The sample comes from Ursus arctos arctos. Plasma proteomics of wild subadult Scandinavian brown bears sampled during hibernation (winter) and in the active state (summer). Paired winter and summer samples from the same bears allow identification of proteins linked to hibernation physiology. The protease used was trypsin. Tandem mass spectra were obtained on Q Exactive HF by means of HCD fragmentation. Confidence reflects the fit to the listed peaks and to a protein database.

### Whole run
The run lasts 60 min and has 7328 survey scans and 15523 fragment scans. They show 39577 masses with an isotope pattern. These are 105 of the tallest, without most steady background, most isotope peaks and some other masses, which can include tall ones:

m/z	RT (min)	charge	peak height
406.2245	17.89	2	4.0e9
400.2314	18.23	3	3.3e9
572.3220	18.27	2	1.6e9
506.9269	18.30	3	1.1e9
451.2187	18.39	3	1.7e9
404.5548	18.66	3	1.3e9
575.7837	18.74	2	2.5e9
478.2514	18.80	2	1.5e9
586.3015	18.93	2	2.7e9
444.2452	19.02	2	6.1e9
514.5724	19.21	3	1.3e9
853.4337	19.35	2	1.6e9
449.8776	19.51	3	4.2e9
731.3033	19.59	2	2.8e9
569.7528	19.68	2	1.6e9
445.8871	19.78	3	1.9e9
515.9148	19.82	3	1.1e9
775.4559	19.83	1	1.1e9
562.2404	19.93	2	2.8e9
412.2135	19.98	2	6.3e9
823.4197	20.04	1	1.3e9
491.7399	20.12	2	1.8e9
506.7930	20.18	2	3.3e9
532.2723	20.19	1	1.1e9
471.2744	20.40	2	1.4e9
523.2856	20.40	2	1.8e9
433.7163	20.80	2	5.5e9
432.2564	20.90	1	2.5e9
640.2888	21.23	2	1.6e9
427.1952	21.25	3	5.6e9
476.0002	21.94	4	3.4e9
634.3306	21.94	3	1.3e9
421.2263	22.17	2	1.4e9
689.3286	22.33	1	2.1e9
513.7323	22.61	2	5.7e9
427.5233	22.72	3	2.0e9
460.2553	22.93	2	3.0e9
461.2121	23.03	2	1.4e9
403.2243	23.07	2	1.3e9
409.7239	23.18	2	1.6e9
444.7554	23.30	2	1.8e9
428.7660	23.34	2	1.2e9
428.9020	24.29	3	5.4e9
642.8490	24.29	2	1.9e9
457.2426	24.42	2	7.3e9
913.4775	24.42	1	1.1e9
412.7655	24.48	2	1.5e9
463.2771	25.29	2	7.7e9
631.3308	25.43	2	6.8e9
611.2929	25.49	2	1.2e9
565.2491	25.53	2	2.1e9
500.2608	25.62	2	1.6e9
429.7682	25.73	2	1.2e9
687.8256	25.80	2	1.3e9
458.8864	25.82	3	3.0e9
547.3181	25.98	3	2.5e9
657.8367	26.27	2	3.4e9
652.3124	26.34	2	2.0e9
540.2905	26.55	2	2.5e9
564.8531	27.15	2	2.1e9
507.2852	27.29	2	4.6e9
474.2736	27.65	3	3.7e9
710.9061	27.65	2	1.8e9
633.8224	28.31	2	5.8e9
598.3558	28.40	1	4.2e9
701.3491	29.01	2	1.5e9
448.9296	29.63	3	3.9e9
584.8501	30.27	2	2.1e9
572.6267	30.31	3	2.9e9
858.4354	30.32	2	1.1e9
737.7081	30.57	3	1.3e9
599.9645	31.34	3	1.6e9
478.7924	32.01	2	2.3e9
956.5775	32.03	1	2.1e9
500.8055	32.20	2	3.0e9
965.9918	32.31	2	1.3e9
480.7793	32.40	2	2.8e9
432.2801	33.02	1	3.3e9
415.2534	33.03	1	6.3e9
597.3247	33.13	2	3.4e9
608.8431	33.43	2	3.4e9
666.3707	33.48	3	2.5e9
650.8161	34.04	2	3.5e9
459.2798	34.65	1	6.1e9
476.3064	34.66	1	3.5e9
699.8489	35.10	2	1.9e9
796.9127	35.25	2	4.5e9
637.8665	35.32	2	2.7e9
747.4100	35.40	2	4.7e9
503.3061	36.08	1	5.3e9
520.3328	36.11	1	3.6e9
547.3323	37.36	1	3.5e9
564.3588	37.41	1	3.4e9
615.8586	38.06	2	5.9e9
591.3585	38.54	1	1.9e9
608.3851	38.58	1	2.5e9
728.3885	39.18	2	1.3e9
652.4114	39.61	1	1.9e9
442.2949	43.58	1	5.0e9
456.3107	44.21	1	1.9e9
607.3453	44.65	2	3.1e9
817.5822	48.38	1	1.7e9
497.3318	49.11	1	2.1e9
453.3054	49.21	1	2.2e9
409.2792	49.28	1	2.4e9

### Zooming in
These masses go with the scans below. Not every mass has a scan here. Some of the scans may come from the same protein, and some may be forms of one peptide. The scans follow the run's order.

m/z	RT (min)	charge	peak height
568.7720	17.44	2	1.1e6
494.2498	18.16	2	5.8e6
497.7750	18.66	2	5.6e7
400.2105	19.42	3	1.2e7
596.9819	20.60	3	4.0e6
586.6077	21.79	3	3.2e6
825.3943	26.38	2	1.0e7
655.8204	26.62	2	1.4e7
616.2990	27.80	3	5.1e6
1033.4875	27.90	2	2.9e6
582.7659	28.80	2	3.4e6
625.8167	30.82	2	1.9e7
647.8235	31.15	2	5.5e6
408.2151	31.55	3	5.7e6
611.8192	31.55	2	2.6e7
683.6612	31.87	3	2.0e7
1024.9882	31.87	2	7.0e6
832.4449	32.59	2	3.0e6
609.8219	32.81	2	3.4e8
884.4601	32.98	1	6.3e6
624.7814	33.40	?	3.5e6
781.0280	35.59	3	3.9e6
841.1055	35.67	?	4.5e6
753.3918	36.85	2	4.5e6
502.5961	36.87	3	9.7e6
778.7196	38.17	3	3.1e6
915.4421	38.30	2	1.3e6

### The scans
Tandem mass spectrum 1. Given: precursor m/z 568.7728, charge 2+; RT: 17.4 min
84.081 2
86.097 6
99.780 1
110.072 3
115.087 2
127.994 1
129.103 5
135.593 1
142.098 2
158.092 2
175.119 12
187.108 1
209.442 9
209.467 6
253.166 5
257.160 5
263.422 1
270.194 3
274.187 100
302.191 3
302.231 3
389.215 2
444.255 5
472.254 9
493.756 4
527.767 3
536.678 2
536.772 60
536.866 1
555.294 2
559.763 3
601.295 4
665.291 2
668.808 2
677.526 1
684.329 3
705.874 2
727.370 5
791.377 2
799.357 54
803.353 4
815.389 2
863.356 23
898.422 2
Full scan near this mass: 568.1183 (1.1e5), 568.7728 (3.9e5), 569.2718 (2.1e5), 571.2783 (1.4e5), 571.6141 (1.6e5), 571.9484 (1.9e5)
Peak identities:
- y1 +R, 175.119
- y2 +V, 274.187
- y3 +D, 389.215
- y5 +M(ox)E, 665.291
- b2 +LR, 270.194
- b4 +SD, 472.254
- b7 +M(ox)ED, 863.356
- y1-17, 158.092
- y2-17, 257.160
- y5-64, 601.295
- y7-64, 803.353
- b2-17, 253.166
- b6-64, 684.329
- b7-64, 799.357
- b8-64, 898.422
- a4, 444.255
- prec-64^2, 536.772
- prec-18^2, 559.763
- imm L/I, 86.097
Best match: LRSDM(ox)EDVR
P(correct): 99%

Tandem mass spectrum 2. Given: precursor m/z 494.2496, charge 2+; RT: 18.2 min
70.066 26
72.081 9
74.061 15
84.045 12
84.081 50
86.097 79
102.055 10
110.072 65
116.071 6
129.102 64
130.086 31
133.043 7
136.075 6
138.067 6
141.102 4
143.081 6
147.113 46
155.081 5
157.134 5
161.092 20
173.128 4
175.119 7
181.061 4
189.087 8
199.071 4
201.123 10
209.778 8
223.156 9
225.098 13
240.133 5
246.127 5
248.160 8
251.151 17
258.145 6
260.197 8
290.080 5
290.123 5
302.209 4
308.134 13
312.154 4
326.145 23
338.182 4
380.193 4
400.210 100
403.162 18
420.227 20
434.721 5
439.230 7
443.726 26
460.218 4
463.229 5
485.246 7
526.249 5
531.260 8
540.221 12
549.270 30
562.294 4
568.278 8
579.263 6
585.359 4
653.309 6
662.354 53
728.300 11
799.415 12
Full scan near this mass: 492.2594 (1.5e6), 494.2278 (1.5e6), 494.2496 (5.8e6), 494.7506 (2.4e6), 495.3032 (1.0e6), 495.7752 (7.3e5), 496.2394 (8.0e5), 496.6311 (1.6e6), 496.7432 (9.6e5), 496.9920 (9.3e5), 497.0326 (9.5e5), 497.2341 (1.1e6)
Peak identities:
- y1 +K, 147.113
- y2 +I, 260.197
- y3 +C(cam), 420.227
- y4 +E, 549.270
- y5 +L, 662.354
- y6 +H, 799.415
- y6^2, 400.210
- y7^2 +S, 443.726
- b2 +TS, 189.087
- b3 +H, 326.145
- b4 +L, 439.230
- b5 +E, 568.278
- b6 +C(cam), 728.300
- y1-18, 129.102
- y1-17, 130.086
- y4-18, 531.260
- y7-18^2, 434.721
- b3-18, 308.134
- a1, 74.061
- a2, 161.092
- prec-18^2, 485.246
- int. HL-28, 223.156
- int. SH, 225.098
- int. HL, 251.151
- int. EC(cam), 290.080
- int. SHL, 338.182
- int. HLE, 380.193
- int. LEC(cam), 403.162
- int. HLEC(cam), 540.221
- imm E-18, 84.045
- imm K-17, 84.081
- imm L/I, 86.097
- imm E, 102.055
- imm H, 110.072
- imm C(cam), 133.043
Best match: TSHLEC(cam)IK
P(correct): 99%

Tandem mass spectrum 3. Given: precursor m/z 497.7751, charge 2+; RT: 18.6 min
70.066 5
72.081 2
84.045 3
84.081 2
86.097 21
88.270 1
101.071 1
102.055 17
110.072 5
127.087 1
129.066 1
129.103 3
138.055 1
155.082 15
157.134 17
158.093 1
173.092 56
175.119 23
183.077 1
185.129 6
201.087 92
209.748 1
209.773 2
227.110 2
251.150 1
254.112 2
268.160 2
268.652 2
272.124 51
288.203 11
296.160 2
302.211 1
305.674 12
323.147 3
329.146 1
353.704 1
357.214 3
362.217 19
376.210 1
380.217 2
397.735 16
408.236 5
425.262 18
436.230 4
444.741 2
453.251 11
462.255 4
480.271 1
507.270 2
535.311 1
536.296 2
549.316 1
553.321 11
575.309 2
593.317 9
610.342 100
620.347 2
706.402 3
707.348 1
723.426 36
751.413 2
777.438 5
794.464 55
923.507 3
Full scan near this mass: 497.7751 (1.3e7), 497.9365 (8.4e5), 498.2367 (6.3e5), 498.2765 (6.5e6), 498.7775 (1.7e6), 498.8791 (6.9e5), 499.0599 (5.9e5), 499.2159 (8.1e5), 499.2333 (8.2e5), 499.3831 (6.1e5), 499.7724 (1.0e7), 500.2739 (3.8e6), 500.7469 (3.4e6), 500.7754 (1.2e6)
Peak identities:
- y1 +R, 175.119
- y2 +L, 288.203
- y3 +H, 425.262
- y4 +Q, 553.321
- y5 +G, 610.342
- y5^2, 305.674
- y6 +L, 723.426
- y6^2, 362.217
- y7 +A, 794.464
- y7^2, 397.735
- y8 +E, 923.507
- y8^2, 462.255
- b2 +AE, 201.087
- b3 +A, 272.124
- b7, 707.348
- y1-17, 158.093
- y3-17, 408.236
- y4-18, 535.311
- y4-17, 536.296
- y4-17^2, 268.652
- y5-17, 593.317
- y6-17, 706.402
- y6-17^2, 353.704
- y7-17, 777.438
- y8-18^2, 453.251
- b2-18, 183.077
- b3-18, 254.112
- a2, 173.092
- int. AL-28, 157.134
- int. AL, 185.129
- int. HL, 251.150
- int. GQH, 323.147
- int. LGQH, 436.230
- imm E-18, 84.045
- imm L/I, 86.097
- imm Q, 101.071
- imm E, 102.055
- imm H, 110.072
Best match: AEALGQHLR
P(correct): 99%

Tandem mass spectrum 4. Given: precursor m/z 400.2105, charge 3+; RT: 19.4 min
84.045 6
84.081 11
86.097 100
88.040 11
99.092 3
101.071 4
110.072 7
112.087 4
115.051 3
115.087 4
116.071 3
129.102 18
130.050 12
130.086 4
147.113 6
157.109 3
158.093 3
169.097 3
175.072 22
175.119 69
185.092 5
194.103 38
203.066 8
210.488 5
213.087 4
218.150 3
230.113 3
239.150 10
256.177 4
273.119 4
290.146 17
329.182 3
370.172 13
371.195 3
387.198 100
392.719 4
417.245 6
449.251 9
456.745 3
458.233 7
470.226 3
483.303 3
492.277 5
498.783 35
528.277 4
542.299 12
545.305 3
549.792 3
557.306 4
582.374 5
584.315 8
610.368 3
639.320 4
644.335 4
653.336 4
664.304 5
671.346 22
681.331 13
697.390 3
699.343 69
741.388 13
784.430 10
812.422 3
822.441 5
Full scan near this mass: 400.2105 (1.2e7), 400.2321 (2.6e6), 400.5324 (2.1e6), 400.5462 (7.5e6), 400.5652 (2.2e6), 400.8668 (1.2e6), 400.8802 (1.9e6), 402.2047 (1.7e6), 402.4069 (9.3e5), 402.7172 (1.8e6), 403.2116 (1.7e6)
Peak identities:
- y1 +R, 175.119
- y2 +D, 290.146
- y3 +P, 387.198
- y3^2, 194.103
- y5 +GI, 557.306
- y6 +S, 644.335
- y7 +P, 741.388
- y7^2, 371.195
- y8^2 +R, 449.251
- b4, 458.233
- b7 +PSG, 699.343
- b8 +I, 812.422
- y1-18, 157.109
- y1-17, 158.093
- y2-17, 273.119
- y3-17, 370.172
- b7-18, 681.331
- a7, 671.346
- a8, 784.430
- int. SS, 175.072
- int. PS, 185.092
- int. PD, 213.087
- imm L/I, 86.097
- imm D, 88.040
- imm R-17, 112.087
Best match: (fo)-VSSRPSGIPDR
P(correct): 70%
Next best: VSS(fo)RPSGIPDR (15%); VS(fo)SRPSGIPDR (5%)
Same sequence; the site is what is uncertain.

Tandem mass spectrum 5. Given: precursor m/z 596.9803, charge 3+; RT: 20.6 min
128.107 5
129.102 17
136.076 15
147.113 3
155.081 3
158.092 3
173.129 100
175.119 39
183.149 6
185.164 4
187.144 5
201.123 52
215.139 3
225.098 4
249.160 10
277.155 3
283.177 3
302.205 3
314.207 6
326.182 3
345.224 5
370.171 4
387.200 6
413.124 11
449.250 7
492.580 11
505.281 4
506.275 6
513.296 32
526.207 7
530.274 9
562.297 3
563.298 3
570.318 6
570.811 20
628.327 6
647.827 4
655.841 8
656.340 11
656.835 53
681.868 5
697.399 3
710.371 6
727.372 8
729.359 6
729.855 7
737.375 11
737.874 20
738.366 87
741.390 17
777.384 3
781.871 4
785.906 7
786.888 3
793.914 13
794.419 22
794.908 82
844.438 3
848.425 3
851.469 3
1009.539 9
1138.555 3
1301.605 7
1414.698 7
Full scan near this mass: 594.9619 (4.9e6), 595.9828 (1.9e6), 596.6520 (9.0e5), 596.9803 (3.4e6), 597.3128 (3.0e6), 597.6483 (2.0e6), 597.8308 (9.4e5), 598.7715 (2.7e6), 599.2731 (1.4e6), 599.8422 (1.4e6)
Peak identities:
- y1 +R, 175.119
- y3 +PD, 387.200
- y7, 741.390
- y8^2 +R, 449.250
- y10^2 +KD, 570.811
- y11^2 +D, 628.327
- y12^2 +G, 656.835
- y13^2 +Y, 738.366
- y13^3, 492.580
- y14^2 +I, 794.908
- y14^3, 530.274
- y15^2 +V, 844.438
- y15^3, 563.298
- b2 +TV, 201.123
- b3 +I, 314.207
- y1-17, 158.092
- y3-17, 370.171
- y10-17^2, 562.297
- y12-18^2, 647.827
- y13-18^2, 729.359
- y13-17^2, 729.855
- y14-18^2, 785.906
- a2, 173.129
- int. IY-28, 249.160
- int. IY, 277.155
- imm Y, 136.076
Best match: TVIYGDKDRPSGIPDR
P(correct): 75%
Next best: anything else (25%)

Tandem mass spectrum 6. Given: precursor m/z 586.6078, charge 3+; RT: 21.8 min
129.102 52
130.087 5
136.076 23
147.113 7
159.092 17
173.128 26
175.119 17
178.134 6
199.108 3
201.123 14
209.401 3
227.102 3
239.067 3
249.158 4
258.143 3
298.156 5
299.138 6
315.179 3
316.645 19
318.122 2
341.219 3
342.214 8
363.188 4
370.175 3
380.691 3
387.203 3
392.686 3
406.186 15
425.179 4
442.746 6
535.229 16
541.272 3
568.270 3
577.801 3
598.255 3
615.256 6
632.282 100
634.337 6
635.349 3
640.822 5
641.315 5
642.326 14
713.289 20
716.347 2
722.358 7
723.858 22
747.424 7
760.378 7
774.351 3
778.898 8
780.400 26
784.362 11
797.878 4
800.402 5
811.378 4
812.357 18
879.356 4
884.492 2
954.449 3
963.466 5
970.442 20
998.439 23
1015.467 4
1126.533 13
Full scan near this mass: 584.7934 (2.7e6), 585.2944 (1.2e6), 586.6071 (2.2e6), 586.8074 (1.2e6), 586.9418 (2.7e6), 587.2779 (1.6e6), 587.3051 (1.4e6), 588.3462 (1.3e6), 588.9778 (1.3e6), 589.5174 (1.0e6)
Peak identities:
- y1 +R, 175.119
- y3 +AC(cam), 406.186
- y4 +E, 535.229
- y5 +P, 632.282
- y5^2, 316.645
- y6 +K, 760.378
- y6^2, 380.691
- y11^2, 716.347
- y12^2 +Y, 797.878
- b4, 598.255
- b5 +D, 713.289
- b6 +V, 812.357
- b7 +W, 998.439
- b8 +K, 1126.533
- y2-17, 318.122
- y5-17, 615.256
- a2, 299.138
- a6, 784.362
- a7, 970.442
- int. PE-28, 199.108
- int. PE, 227.102
- int. WK, 315.179
- imm Y, 136.076
- imm W, 159.092
Best match: YYDRDVWKPEAC(cam)R
P(correct): 99%

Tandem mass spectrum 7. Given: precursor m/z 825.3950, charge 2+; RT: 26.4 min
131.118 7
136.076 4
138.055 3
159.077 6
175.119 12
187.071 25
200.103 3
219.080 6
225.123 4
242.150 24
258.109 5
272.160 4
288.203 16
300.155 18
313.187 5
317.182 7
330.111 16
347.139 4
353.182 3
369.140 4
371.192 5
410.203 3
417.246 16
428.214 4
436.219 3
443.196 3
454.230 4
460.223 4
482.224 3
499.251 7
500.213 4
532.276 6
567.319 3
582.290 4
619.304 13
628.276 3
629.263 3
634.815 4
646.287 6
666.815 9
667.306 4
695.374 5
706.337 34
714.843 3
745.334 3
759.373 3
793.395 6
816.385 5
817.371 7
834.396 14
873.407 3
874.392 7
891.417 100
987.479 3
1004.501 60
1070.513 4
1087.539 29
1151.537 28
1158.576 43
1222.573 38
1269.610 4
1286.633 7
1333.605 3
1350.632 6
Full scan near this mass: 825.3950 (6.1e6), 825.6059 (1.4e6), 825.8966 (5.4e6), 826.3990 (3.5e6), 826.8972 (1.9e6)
Peak identities:
- y1 +R, 175.119
- y2 +L, 288.203
- y3 +E, 417.246
- y4 +D, 532.276
- y5 +S, 619.304
- y6 +S, 706.337
- y7 +Q, 834.396
- y8 +G, 891.417
- y9 +L, 1004.501
- y10 +M(ox), 1151.537
- y11 +A, 1222.573
- y12 +Q, 1350.632
- b2 +GE, 187.071
- b3 +L, 300.155
- b4 +Q, 428.214
- b5 +A, 499.251
- b6 +M(ox), 646.287
- b7 +L, 759.373
- b8 +G, 816.385
- y7-17, 817.371
- y8-18, 873.407
- y8-17, 874.392
- y9-17, 987.479
- y10-64, 1087.539
- y11-64, 1158.576
- y12-64, 1286.633
- y12-17, 1333.605
- y12-18^2, 666.815
- y12-17^2, 667.306
- b4-18, 410.203
- b5-17, 482.224
- b6-64, 582.290
- b6-18, 628.276
- b6-17, 629.263
- b7-64, 695.374
- a2, 159.077
- a3, 272.160
- prec-64^2, 793.395
- int. QA, 200.103
- int. AM(ox), 219.080
- int. LQ, 242.150
- int. LQA, 313.187
- int. QAM(ox), 347.139
- int. ELQ-18, 353.182
- int. ELQ, 371.192
- int. LQAM(ox), 460.223
Best match: GELQAM(ox)LGQSSDELR
P(correct): 99%

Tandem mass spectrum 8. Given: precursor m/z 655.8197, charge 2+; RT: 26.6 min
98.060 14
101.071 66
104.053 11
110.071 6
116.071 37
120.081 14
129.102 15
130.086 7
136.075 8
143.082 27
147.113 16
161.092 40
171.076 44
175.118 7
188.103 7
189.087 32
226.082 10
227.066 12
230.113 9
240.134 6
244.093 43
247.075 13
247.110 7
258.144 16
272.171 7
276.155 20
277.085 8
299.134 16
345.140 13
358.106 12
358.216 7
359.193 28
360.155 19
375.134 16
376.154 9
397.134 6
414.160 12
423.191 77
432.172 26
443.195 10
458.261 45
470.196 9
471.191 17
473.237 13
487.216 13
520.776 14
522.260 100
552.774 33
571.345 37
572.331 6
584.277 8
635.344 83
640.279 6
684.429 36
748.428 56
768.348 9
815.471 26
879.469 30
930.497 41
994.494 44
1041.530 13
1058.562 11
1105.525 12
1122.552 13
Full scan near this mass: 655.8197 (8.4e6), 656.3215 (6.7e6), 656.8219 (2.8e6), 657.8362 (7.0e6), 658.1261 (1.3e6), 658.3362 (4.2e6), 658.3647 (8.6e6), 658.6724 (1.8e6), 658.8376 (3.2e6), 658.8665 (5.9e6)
Peak identities:
- y1 +K, 147.113
- y2 +E, 276.155
- y3 +M(ox), 423.191
- y4 +V, 522.260
- y5 +I, 635.344
- y6 +L, 748.428
- y7 +M, 879.469
- y8 +D, 994.494
- y9 +Q, 1122.552
- b2 +ST, 189.087
- b4 +QD, 432.172
- y1-18, 129.102
- y1-17, 130.086
- y2-18, 258.144
- y3-64, 359.193
- y4-64, 458.261
- y5-64, 571.345
- y6-64, 684.429
- y7-64, 815.471
- y8-64, 930.497
- y9-64, 1058.562
- y9-17, 1105.525
- y9-18^2, 552.774
- b2-18, 171.076
- b3-18, 299.134
- b4-18, 414.160
- a2, 161.092
- int. TQ, 230.113
- int. QD, 244.093
- int. DM, 247.075
- int. VM(ox), 247.110
- int. M(ox)E, 277.085
- int. TQD, 345.140
- int. MLI, 358.216
- int. QDM, 375.134
- int. VM(ox)E, 376.154
- imm Q, 101.071
- imm M, 104.053
Best match: STQDMLIVM(ox)EK
P(correct): 99%

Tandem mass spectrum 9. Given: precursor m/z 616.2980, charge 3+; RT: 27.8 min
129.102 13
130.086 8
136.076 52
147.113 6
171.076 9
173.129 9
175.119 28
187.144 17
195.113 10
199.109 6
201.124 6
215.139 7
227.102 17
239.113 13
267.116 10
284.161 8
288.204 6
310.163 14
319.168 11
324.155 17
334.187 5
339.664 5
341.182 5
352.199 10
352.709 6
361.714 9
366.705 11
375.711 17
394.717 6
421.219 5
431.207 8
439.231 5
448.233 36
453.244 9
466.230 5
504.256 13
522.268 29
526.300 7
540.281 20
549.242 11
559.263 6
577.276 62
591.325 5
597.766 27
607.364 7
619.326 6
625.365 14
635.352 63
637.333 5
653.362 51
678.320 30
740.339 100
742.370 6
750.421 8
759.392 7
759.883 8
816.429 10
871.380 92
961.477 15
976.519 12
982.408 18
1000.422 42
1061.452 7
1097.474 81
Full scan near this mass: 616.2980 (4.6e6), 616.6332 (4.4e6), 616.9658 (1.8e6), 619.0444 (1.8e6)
Peak identities:
- y1 +R, 175.119
- y2 +L, 288.204
- y3 +C(cam), 448.233
- y4 +E, 577.276
- y5 +Y, 740.339
- y6 +M, 871.380
- y7 +E, 1000.422
- y8 +P, 1097.474
- y8^2, 549.242
- y9^2 +P, 597.766
- b2 +LT, 215.139
- b3 +H, 352.199
- b4 +T, 453.244
- b5 +S, 540.281
- b6 +L, 653.362
- b7 +P, 750.421
- b7^2, 375.711
- b9 +PE, 976.519
- y3-17, 431.207
- y4-18, 559.263
- y7-18, 982.408
- b3-18, 334.187
- b5-18, 522.268
- b6-18, 635.352
- b7-18^2, 366.705
- a2, 187.144
- a6, 625.365
- int. SL-28, 173.129
- int. PP, 195.113
- int. PE-28, 199.109
- int. SL, 201.124
- int. PE, 227.102
- int. TH, 239.113
- int. PPE, 324.155
- int. HTSL, 439.231
- imm Y, 136.076
Best match: LTHTSLPPEMYEC(cam)LR
P(correct): 99%

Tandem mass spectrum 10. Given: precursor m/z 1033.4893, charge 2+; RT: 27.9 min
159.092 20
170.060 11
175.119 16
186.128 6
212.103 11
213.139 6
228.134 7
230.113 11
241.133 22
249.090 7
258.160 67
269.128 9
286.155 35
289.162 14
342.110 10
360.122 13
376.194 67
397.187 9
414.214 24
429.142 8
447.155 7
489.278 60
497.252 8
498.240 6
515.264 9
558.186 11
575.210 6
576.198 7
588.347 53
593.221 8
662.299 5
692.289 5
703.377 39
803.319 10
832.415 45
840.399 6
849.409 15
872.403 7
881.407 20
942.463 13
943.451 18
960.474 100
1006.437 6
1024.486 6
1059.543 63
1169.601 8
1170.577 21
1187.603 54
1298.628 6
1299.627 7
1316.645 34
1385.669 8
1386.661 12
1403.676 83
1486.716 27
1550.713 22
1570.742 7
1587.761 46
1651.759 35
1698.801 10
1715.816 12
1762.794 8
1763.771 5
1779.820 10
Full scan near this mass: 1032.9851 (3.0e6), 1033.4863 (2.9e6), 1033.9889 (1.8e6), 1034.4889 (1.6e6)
Peak identities:
- y1 +R, 175.119
- y2 +N, 289.162
- y3 +S, 376.194
- y4 +L, 489.278
- y5 +V, 588.347
- y6 +D, 703.377
- y7 +E, 832.415
- y8 +Q, 960.474
- y9 +V, 1059.543
- y10 +Q, 1187.603
- y11 +E, 1316.645
- y12 +S, 1403.676
- y13 +M(ox), 1550.713
- y14 +T, 1651.759
- y15 +Q, 1779.820
- b2 +WV, 286.155
- b3 +Q, 414.214
- b4 +T, 515.264
- b5 +M(ox), 662.299
- b8 +SEQ, 1006.437
- y8-18, 942.463
- y8-17, 943.451
- y10-18, 1169.601
- y10-17, 1170.577
- y11-18, 1298.628
- y11-17, 1299.627
- y12-18, 1385.669
- y12-17, 1386.661
- y13-64, 1486.716
- y14-64, 1587.761
- y15-64, 1715.816
- y15-17, 1762.794
- y15-18^2, 881.407
- b3-17, 397.187
- b4-18, 497.252
- b4-17, 498.240
- a2, 258.160
- int. QT-18, 212.103
- int. VQ, 228.134
- int. QT, 230.113
- int. TM(ox), 249.090
- imm W, 159.092
Best match: WVQTM(ox)SEQVQEDVLSNR via the M+1 peak
P(correct): 99%

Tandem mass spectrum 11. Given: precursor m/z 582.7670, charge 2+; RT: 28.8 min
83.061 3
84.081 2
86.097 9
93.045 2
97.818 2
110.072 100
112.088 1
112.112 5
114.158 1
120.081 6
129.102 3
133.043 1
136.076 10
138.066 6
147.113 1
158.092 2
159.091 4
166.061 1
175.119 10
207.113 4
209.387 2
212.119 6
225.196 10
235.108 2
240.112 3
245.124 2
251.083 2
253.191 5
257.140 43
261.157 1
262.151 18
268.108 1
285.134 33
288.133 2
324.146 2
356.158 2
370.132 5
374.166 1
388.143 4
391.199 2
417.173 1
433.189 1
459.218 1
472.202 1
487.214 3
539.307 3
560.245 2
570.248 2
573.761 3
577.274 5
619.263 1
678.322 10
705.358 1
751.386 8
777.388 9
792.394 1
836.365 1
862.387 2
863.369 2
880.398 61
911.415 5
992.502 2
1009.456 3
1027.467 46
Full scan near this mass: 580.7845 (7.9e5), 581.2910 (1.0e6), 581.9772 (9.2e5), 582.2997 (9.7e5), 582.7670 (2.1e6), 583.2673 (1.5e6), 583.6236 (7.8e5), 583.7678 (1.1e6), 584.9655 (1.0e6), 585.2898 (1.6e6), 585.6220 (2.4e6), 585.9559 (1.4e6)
Peak identities:
- y1 +R, 175.119
- y2 +S, 262.151
- y4 +WE, 577.274
- y5 +T, 678.322
- y6 +V, 777.388
- y7 +C, 880.398
- y8 +F, 1027.467
- b2 +HF, 285.134
- b3 +C, 388.143
- b4 +V, 487.214
- y1-17, 158.092
- y2-17, 245.124
- y3-17, 374.166
- y4-17, 560.245
- y7-18, 862.387
- y7-17, 863.369
- y8-18, 1009.456
- b3-18, 370.132
- b4-18^2, 235.108
- b5-18, 570.248
- a2, 257.140
- a4, 459.218
- prec-18^2, 573.761
- int. FC, 251.083
- int. TW, 288.133
- imm H, 110.072
- imm R-17, 112.088
- imm F, 120.081
- imm W, 159.091
Best match: HFCVTWESR
P(correct): 99%

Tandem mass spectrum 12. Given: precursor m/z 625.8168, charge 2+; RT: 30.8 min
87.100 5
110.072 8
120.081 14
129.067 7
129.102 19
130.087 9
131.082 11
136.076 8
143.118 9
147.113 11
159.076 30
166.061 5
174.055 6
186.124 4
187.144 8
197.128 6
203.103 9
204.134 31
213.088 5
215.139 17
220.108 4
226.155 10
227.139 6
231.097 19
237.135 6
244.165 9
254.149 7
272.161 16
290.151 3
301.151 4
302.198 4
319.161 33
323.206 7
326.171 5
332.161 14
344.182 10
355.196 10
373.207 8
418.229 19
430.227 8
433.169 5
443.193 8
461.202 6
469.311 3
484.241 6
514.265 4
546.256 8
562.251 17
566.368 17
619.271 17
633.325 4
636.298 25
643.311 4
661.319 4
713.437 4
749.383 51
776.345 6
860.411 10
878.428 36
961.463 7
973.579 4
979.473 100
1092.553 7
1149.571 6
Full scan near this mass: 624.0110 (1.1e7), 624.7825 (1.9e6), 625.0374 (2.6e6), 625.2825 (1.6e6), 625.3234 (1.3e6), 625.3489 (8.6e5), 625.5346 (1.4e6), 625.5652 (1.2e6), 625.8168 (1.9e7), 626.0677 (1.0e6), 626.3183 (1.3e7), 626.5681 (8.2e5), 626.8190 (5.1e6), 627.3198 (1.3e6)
Peak identities:
- y1 +K, 147.113
- y2 +G, 204.134
- y3 +D, 319.161
- y4 +V, 418.229
- y5 +W(diox), 636.298
- y6 +L, 749.383
- y7 +E, 878.428
- y8 +T, 979.473
- y9 +I, 1092.553
- y10 +G, 1149.571
- b2 +TG, 159.076
- b3 +I, 272.161
- b4 +T, 373.207
- y1-18, 129.102
- y1-17, 130.087
- y2-18, 186.124
- y3-18, 301.151
- y5-17, 619.271
- y7-18, 860.411
- y8-18, 961.463
- b3-18, 254.149
- b4-18, 355.196
- b5-18, 484.241
- a2, 131.082
- a3, 244.165
- int. IT-28, 187.144
- int. IT-18, 197.128
- int. TE-28, 203.103
- int. TE-18, 213.088
- int. IT, 215.139
- int. TE, 231.097
- int. ITE-18, 326.171
- int. LW(diox), 332.161
- int. ITE, 344.182
- int. W(diox)VD, 433.169
- int. ELW(diox)-18, 443.193
- int. ELW(diox), 461.202
- int. LW(diox)VD, 546.256
- int. TELW(diox), 562.251
Best match: TGITELW(diox)VDGK
P(correct): 90%

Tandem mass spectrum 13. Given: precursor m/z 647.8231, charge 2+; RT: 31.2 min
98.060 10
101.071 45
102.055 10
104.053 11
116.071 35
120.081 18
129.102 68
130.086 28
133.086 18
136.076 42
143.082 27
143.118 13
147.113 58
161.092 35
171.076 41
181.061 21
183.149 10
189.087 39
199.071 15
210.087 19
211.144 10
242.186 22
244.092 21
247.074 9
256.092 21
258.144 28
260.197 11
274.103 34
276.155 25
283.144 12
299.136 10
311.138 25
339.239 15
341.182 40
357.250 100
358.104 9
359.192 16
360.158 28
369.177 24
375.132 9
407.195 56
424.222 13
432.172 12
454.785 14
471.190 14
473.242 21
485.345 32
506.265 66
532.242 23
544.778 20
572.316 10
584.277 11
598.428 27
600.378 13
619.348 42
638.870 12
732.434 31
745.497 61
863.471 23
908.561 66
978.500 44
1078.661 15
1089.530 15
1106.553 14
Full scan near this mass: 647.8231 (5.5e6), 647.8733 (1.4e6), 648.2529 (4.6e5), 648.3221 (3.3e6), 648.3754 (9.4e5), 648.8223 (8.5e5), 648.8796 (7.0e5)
Relative to scan 8, this peptide measures about 15.99 Da lighter. Shared peaks include scan 8's b2, b4, y1 and y2. Moved by the same mass: scan 8's y3 to 407.195, y4 to 506.265, y5 to 619.348, y6 to 732.434, y7 to 863.471.
Peak identities:
- y1 +K, 147.113
- y2 +E, 276.155
- y3 +M, 407.195
- y4 +V, 506.265
- y5 +I, 619.348
- y6 +L, 732.434
- y7 +M, 863.471
- y8 +D, 978.500
- y9 +Q, 1106.553
- b2 +ST, 189.087
- b4 +QD, 432.172
- y1-18, 129.102
- y1-17, 130.086
- y2-18, 258.144
- y9-17, 1089.530
- y9-18^2, 544.778
- b2-18, 171.076
- b3-18, 299.136
- a2, 161.092
- int. DML, 360.158
- int. QDM, 375.132
- int. DMLI, 473.242
- imm Q, 101.071
- imm E, 102.055
- imm M, 104.053
Best match: STQDMLIVMEK
P(correct): 99%
Likely interfering peptide: ESGLYFLKPLK (2+), giving y2 260.197, b3 274.103, y3 357.250, y4 485.345, y5 598.428, y6 745.497, y7 908.561, y9 1078.661

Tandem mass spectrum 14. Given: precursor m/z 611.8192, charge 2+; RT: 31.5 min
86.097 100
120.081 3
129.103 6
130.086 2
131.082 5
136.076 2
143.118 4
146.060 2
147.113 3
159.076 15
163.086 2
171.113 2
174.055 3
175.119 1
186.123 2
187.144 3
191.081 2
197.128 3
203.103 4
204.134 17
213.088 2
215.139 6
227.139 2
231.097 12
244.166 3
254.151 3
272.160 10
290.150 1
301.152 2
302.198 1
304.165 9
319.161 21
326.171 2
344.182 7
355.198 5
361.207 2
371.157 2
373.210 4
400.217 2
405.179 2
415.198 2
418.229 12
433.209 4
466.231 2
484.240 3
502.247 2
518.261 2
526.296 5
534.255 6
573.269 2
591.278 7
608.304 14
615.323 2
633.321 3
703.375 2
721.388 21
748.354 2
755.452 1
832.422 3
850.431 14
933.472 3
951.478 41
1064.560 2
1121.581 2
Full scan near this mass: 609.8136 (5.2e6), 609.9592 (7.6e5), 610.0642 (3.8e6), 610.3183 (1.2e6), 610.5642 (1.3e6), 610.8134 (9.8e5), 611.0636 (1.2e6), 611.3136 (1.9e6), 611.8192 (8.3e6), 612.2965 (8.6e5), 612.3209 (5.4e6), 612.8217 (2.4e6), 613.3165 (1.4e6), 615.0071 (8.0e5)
Compared with scan 12, the neutral mass is about 28.00 Da lighter. The peaks in common include scan 12's b2, b3, b4, y1, y2, y3 and y4. Moved by the same mass: scan 12's y5 to 608.304, y6 to 721.388, y7 to 850.431, y8 to 951.478, y9 to 1064.560.
Peak identities:
- y1 +K, 147.113
- y2 +G, 204.134
- y3 +D, 319.161
- y4 +V, 418.229
- y5 +W(kyn), 608.304
- y6 +L, 721.388
- y7 +E, 850.431
- y8 +T, 951.478
- y9 +I, 1064.560
- y10 +G, 1121.581
- b2 +TG, 159.076
- b3 +I, 272.160
- b4 +T, 373.210
- b5 +E, 502.247
- y1-18, 129.103
- y1-17, 130.086
- y2-18, 186.123
- y3-18, 301.152
- y4-18, 400.217
- y5-17, 591.278
- y6-18, 703.375
- y7-18, 832.422
- y8-18, 933.472
- b3-18, 254.151
- b4-18, 355.198
- b5-18, 484.240
- a2, 131.082
- a3, 244.166
- int. GI-28, 143.118
- int. GI, 171.113
- int. IT-28, 187.144
- int. IT-18, 197.128
- int. TE-28, 203.103
- int. TE-18, 213.088
- int. IT, 215.139
- int. TE, 231.097
- int. W(kyn)V, 290.150
- int. LW(kyn), 304.165
- int. ITE-18, 326.171
- int. ITE, 344.182
- int. W(kyn)VD, 405.179
- int. ELW(kyn)-18, 415.198
- int. ELW(kyn), 433.209
- int. LW(kyn)VD, 518.261
- int. TELW(kyn), 534.255
- imm L/I, 86.097
Best match: TGITELW(kyn)VDGK
P(correct): 90%

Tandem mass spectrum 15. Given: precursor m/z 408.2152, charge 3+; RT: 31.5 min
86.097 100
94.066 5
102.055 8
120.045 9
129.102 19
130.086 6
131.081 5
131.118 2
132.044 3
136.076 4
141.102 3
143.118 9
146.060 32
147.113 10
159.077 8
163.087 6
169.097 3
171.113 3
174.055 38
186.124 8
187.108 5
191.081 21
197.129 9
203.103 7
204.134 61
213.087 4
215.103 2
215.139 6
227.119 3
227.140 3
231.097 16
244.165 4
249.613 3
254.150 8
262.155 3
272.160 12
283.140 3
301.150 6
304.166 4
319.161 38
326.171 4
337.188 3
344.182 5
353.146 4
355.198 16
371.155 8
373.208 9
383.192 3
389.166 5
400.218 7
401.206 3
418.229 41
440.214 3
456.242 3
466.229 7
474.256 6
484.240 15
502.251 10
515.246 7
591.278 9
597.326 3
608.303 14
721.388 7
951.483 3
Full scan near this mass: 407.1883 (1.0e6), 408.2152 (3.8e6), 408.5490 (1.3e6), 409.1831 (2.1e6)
The same neutral mass as scan 14, in a different charge state and at about the same time. The peaks in common include that scan's b5, y1, y2, y3, y4, y5, y6 and y8.
Peak identities:
- y1 +K, 147.113
- y2 +G, 204.134
- y3 +D, 319.161
- y4 +V, 418.229
- y5 +W(kyn), 608.303
- y6 +L, 721.388
- y8 +TE, 951.483
- b2 +TG, 159.077
- b3 +I, 272.160
- b4 +T, 373.208
- b5 +E, 502.251
- y1-18, 129.102
- y1-17, 130.086
- y2-18, 186.124
- y2-17, 187.108
- y3-18, 301.150
- y4-18, 400.218
- y4-17, 401.206
- y5-17, 591.278
- b3-18, 254.150
- b4-18, 355.198
- b5-18, 484.240
- b6-18, 597.326
- a2, 131.081
- a3, 244.165
- a5, 474.256
- int. GI-28, 143.118
- int. GI, 171.113
- int. IT-18, 197.129
- int. TE-28, 203.103
- int. TE-18, 213.087
- int. VD, 215.103
- int. IT, 215.139
- int. TE, 231.097
- int. LW(kyn), 304.166
- int. ITE-18, 326.171
- int. ITE, 344.182
- imm L/I, 86.097
- imm E, 102.055
Best match: TGITELW(kyn)VDGK
P(correct): 90%

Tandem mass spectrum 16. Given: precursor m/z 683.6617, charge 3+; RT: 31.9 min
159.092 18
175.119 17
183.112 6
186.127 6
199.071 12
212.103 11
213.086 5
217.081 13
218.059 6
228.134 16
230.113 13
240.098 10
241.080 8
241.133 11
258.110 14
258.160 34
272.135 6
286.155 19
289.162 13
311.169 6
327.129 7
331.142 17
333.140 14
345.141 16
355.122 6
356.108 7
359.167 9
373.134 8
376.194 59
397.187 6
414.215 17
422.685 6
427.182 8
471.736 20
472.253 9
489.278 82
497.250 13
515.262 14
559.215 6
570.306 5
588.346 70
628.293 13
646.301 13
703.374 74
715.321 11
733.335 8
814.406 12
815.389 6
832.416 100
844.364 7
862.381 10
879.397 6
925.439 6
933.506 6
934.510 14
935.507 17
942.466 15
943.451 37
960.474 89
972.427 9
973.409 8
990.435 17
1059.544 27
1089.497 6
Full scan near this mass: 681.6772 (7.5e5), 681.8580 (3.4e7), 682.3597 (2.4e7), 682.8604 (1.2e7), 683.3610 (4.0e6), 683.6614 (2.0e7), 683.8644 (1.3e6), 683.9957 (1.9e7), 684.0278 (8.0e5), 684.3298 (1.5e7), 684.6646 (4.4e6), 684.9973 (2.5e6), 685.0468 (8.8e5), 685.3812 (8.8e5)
Peak identities:
- y1 +R, 175.119
- y2 +N, 289.162
- y3 +S, 376.194
- y4 +L, 489.278
- y5 +V, 588.346
- y6 +D, 703.374
- y7 +E, 832.416
- y8 +Q, 960.474
- y9 +V, 1059.544
- b2 +WV, 286.155
- b3 +Q, 414.215
- b4 +T, 515.262
- b5 +M, 646.301
- b6 +S, 733.335
- b7 +E, 862.381
- b8 +Q, 990.435
- b9 +V, 1089.497
- y2-17, 272.135
- y3-17, 359.167
- y4-17, 472.253
- y7-18, 814.406
- y7-17, 815.389
- y8-18, 942.466
- y8-17, 943.451
- y8-18^2, 471.736
- b3-17, 397.187
- b4-18, 497.250
- b5-18, 628.293
- b6-18, 715.321
- b7-18, 844.364
- b8-18, 972.427
- b8-17, 973.409
- a2, 258.160
- int. SE-18, 199.071
- int. QT-18, 212.103
- int. SE, 217.081
- int. VQ, 228.134
- int. QT, 230.113
- int. EQ-18, 240.098
- int. EQ, 258.110
- int. SEQ-18, 327.129
- int. SEQ, 345.141
- int. QED-18, 355.122
- int. QED, 373.134
- imm W, 159.092
Best match: WVQTMSEQVQEDVLSNR
P(correct): 99%

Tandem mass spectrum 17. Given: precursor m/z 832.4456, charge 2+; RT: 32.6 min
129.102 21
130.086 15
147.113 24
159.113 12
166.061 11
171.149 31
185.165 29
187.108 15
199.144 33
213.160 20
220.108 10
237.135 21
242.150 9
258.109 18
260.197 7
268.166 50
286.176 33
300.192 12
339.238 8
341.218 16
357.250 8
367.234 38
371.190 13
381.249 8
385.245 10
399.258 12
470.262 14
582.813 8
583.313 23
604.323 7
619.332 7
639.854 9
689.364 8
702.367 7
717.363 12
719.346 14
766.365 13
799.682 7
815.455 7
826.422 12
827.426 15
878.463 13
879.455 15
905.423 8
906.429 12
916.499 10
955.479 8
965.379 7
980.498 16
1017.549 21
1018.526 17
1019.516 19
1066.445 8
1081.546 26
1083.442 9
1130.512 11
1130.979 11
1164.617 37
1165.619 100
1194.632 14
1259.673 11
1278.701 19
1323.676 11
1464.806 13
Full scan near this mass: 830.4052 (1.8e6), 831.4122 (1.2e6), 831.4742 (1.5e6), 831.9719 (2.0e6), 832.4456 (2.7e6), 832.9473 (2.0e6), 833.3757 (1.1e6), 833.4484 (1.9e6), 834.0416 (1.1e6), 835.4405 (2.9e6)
Peak identities:
- y1 +K, 147.113
- y2 +L, 260.197
- y5 +EET, 619.332
- y6 +M(ox), 766.365
- y7 +L, 879.455
- y8 +T, 980.498
- y9 +T, 1081.546
- y10 +L, 1194.632
- y11 +E, 1323.676
- b2 +VI, 213.160
- b3 +Q, 341.218
- b4 +E, 470.262
- y1-18, 129.102
- y1-17, 130.086
- y6-64, 702.367
- y7-64, 815.455
- y8-64, 916.499
- y9-64, 1017.549
- y11-64, 1259.673
- y12-18^2, 717.363
- a2, 185.165
- int. IQE, 371.190
Best match: VIQELTTLM(ox)EETLK
P(correct): 99%

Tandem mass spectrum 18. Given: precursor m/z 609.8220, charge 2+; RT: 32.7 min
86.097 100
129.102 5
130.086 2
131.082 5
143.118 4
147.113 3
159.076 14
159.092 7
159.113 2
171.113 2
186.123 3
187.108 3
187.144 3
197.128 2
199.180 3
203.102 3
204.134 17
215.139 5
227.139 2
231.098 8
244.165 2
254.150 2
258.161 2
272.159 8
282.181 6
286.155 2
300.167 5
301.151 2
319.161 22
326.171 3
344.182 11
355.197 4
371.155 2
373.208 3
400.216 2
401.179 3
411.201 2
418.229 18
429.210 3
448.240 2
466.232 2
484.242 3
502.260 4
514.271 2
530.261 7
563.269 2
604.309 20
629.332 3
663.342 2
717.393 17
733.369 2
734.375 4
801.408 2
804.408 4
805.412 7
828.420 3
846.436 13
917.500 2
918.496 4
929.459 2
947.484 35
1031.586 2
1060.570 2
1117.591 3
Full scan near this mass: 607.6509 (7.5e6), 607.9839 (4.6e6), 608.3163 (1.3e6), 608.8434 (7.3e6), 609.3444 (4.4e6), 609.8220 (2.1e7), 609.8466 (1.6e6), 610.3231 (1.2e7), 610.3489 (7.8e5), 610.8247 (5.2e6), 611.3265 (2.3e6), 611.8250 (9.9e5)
Relative to scan 15, the neutral mass is about 3.99 Da lighter. Recurring here: scan 15's b2, b3, b4, y1, y2, y3 and y4. Shifted by that mass: scan 15's y5 to 604.309, y6 to 717.393, y8 to 947.484.
Peak identities:
- y1 +K, 147.113
- y2 +G, 204.134
- y3 +D, 319.161
- y4 +V, 418.229
- y5 +W, 604.309
- y6 +L, 717.393
- y7 +E, 846.436
- y8 +T, 947.484
- y9 +I, 1060.570
- y10 +G, 1117.591
- b2 +TG, 159.076
- b3 +I, 272.159
- b4 +T, 373.208
- b7 +ELW, 801.408
- y1-18, 129.102
- y1-17, 130.086
- y2-18, 186.123
- y2-17, 187.108
- y3-18, 301.151
- y4-18, 400.216
- y7-18, 828.420
- b3-18, 254.150
- b4-18, 355.197
- b5-18, 484.242
- a2, 131.082
- a3, 244.165
- int. GI-28, 143.118
- int. GI, 171.113
- int. IT-28, 187.144
- int. IT-18, 197.128
- int. TE-28, 203.102
- int. IT, 215.139
- int. TE, 231.098
- int. WV-28, 258.161
- int. WV, 286.155
- int. ITE-18, 326.171
- int. ITE, 344.182
- int. WVD, 401.179
- int. ELW-18, 411.201
- int. ELW, 429.210
- int. TELW, 530.261
- imm L/I, 86.097
- imm W, 159.092
Best match: TGITELWVDGK
P(correct): 99%
Likely interfering peptide: VSLLAAVDEATK (2+), giving y4 448.240, y5 563.269, y7 733.369, y8 804.408, y9 917.500

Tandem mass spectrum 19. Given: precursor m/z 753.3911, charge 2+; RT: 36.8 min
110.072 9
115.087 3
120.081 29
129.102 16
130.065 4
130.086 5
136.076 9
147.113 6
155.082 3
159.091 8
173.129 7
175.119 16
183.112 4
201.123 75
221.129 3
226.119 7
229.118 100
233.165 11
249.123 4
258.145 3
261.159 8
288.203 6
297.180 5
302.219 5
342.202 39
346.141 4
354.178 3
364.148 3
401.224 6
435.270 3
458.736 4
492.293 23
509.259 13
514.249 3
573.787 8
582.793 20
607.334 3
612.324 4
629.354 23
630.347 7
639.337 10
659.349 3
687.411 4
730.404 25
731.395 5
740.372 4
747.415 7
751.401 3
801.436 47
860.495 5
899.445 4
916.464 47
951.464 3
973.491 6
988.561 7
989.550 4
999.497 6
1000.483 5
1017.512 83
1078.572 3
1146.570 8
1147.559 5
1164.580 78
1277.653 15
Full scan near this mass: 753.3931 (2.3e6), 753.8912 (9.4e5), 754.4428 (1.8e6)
Peak identities:
- y1 +R, 175.119
- y2 +L, 288.203
- y3 +F, 435.270
- y4 +G, 492.293
- y5 +H, 629.354
- y6 +T, 730.404
- y7 +A, 801.436
- y7^2, 401.224
- y8 +D, 916.464
- y8^2, 458.736
- y9 +T, 1017.512
- y9^2, 509.259
- y10 +F, 1164.580
- y10^2, 582.793
- y11 +L, 1277.653
- y11^2, 639.337
- b2 +DL, 229.118
- b3 +L, 342.202
- y5-17, 612.324
- y8-17, 899.445
- y9-18, 999.497
- y9-17, 1000.483
- y10-18, 1146.570
- y10-17, 1147.559
- y10-18^2, 573.787
- a2, 201.123
- int. FT-28, 221.129
- int. LF-28, 233.165
- int. FT, 249.123
- int. LF, 261.159
- int. FTD-18, 346.141
- int. FTD, 364.148
- imm H, 110.072
- imm F, 120.081
Best match: DLLFTDATHGFLR
P(correct): 99%

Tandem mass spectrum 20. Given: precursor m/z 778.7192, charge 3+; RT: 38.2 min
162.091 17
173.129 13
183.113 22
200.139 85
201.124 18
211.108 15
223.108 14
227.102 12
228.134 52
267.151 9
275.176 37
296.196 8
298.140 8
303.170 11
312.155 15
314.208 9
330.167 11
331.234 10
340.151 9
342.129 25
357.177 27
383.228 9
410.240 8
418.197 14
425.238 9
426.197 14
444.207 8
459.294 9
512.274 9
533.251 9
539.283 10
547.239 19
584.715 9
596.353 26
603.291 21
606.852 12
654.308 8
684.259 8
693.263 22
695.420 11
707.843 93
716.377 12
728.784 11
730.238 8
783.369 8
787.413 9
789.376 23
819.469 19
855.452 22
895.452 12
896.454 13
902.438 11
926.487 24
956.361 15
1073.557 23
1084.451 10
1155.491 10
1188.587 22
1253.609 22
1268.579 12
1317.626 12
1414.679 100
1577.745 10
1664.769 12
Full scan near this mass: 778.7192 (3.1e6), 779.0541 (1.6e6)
Peak identities:
- y3 +ALK, 331.234
- y4 +Q, 459.294
- y5 +H, 596.353
- y6 +V, 695.420
- y7 +C(cam), 855.452
- y8 +A, 926.487
- y9 +F, 1073.557
- y10 +D, 1188.587
- y11 +E, 1317.626
- y12 +P, 1414.679
- y12^2, 707.843
- y13 +Y, 1577.745
- y13^2, 789.376
- y14 +S, 1664.769
- b2 +NL, 228.134
- b3 +E, 357.177
- b4 +S, 444.207
- y3-17, 314.208
- b2-17, 211.108
- b3-17, 340.151
- b4-18, 426.197
- b5-18, 539.283
- a2, 200.139
- int. SL-28, 173.129
- int. SL-18, 183.113
- int. SL, 201.124
- int. PE, 227.102
- int. LES-18, 312.155
- int. LES, 330.167
- int. PED, 342.129
Best match: NLESLLSYPEDFAC(cam)VHQALK
P(correct): 99%

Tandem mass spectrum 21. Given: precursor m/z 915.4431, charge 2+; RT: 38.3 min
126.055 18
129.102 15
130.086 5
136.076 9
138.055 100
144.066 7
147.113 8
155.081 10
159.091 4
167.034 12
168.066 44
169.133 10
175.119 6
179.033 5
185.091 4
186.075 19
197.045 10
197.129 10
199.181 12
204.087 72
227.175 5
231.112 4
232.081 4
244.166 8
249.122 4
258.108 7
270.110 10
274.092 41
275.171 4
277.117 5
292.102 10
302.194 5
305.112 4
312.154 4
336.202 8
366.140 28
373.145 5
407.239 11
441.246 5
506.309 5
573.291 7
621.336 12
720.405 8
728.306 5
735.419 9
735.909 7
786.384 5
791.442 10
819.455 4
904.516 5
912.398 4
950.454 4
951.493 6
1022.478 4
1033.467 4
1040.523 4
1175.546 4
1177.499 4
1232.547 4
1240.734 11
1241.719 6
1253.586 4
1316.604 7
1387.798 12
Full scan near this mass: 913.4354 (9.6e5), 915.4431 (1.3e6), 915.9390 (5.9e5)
Peak identities: -
Best match: unassigned

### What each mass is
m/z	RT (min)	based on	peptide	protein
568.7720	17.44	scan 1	LRSDM(ox)EDVR	APOE
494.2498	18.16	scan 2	TSHLEC(cam)IK	Inhibitor of carbonic anhydrase isoform X1 (A0A384DI55)
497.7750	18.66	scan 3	AEALGQHLR	APOE
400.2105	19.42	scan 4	(fo)-VSSRPSGIPDR (site uncertain)	Ig-like domain-containing protein (A0A452RJI3)
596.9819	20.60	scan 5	TVIYGDKDRPSGIPDR (uncertain)	-
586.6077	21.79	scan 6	YYDRDVWKPEAC(cam)R	COL1A1
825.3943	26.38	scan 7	GELQAM(ox)LGQSSDELR	APOE
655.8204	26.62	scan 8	STQDMLIVM(ox)EK	SERPING1
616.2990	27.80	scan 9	LTHTSLPPEMYEC(cam)LR	LUM
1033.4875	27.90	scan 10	WVQTM(ox)SEQVQEDVLSNR via the M+1 peak	APOE
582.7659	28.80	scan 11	HFCVTWESR	CRP
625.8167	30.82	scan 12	TGITELW(diox)VDGK	CRP
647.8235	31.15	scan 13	STQDMLIVMEK	SERPING1
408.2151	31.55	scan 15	TGITELW(kyn)VDGK	CRP
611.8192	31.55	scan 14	TGITELW(kyn)VDGK	CRP
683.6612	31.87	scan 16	WVQTMSEQVQEDVLSNR	APOE
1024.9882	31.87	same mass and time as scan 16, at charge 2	WVQTMSEQVQEDVLSNR	APOE
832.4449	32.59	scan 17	VIQELTTLM(ox)EETLK	APOE
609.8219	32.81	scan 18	TGITELWVDGK	CRP
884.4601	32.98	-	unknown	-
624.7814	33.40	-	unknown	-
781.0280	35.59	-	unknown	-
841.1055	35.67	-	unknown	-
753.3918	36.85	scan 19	DLLFTDATHGFLR	Inhibitor of carbonic anhydrase isoform X1 (A0A384DI55)
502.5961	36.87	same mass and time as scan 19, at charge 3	DLLFTDATHGFLR	Inhibitor of carbonic anhydrase isoform X1 (A0A384DI55)
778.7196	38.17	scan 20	NLESLLSYPEDFAC(cam)VHQALK	SERPING1
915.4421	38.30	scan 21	unknown	-

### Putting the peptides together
- Scans 1, 3, 7, 10, 16 and 17: 5 peptides of Apolipoprotein E (APOE, A0A384BKM2, Ursus maritimus). These scans cover residues 63-93, 128-136, 144-158 and 231-239 of its 323 residues.
- Scans 2 and 19: 2 peptides of Inhibitor of carbonic anhydrase isoform X1 (LOC103678998, A0A384DI55, Ursus maritimus). These scans cover residues 62-69 and 315-327 of its 699 residues.
- Scans 8, 13 and 20: 2 peptides of Serpin family G member 1 (SERPING1, A0A452R6N4, Ursus americanus). These scans cover residues 193-212 and 417-427 of its 512 residues.
- Scans 11, 12, 14, 15 and 18: 2 peptides of Pentraxin family member (CRP, A0A452R8V7, Ursus americanus). These scans cover residues 112-131 of its 223 residues.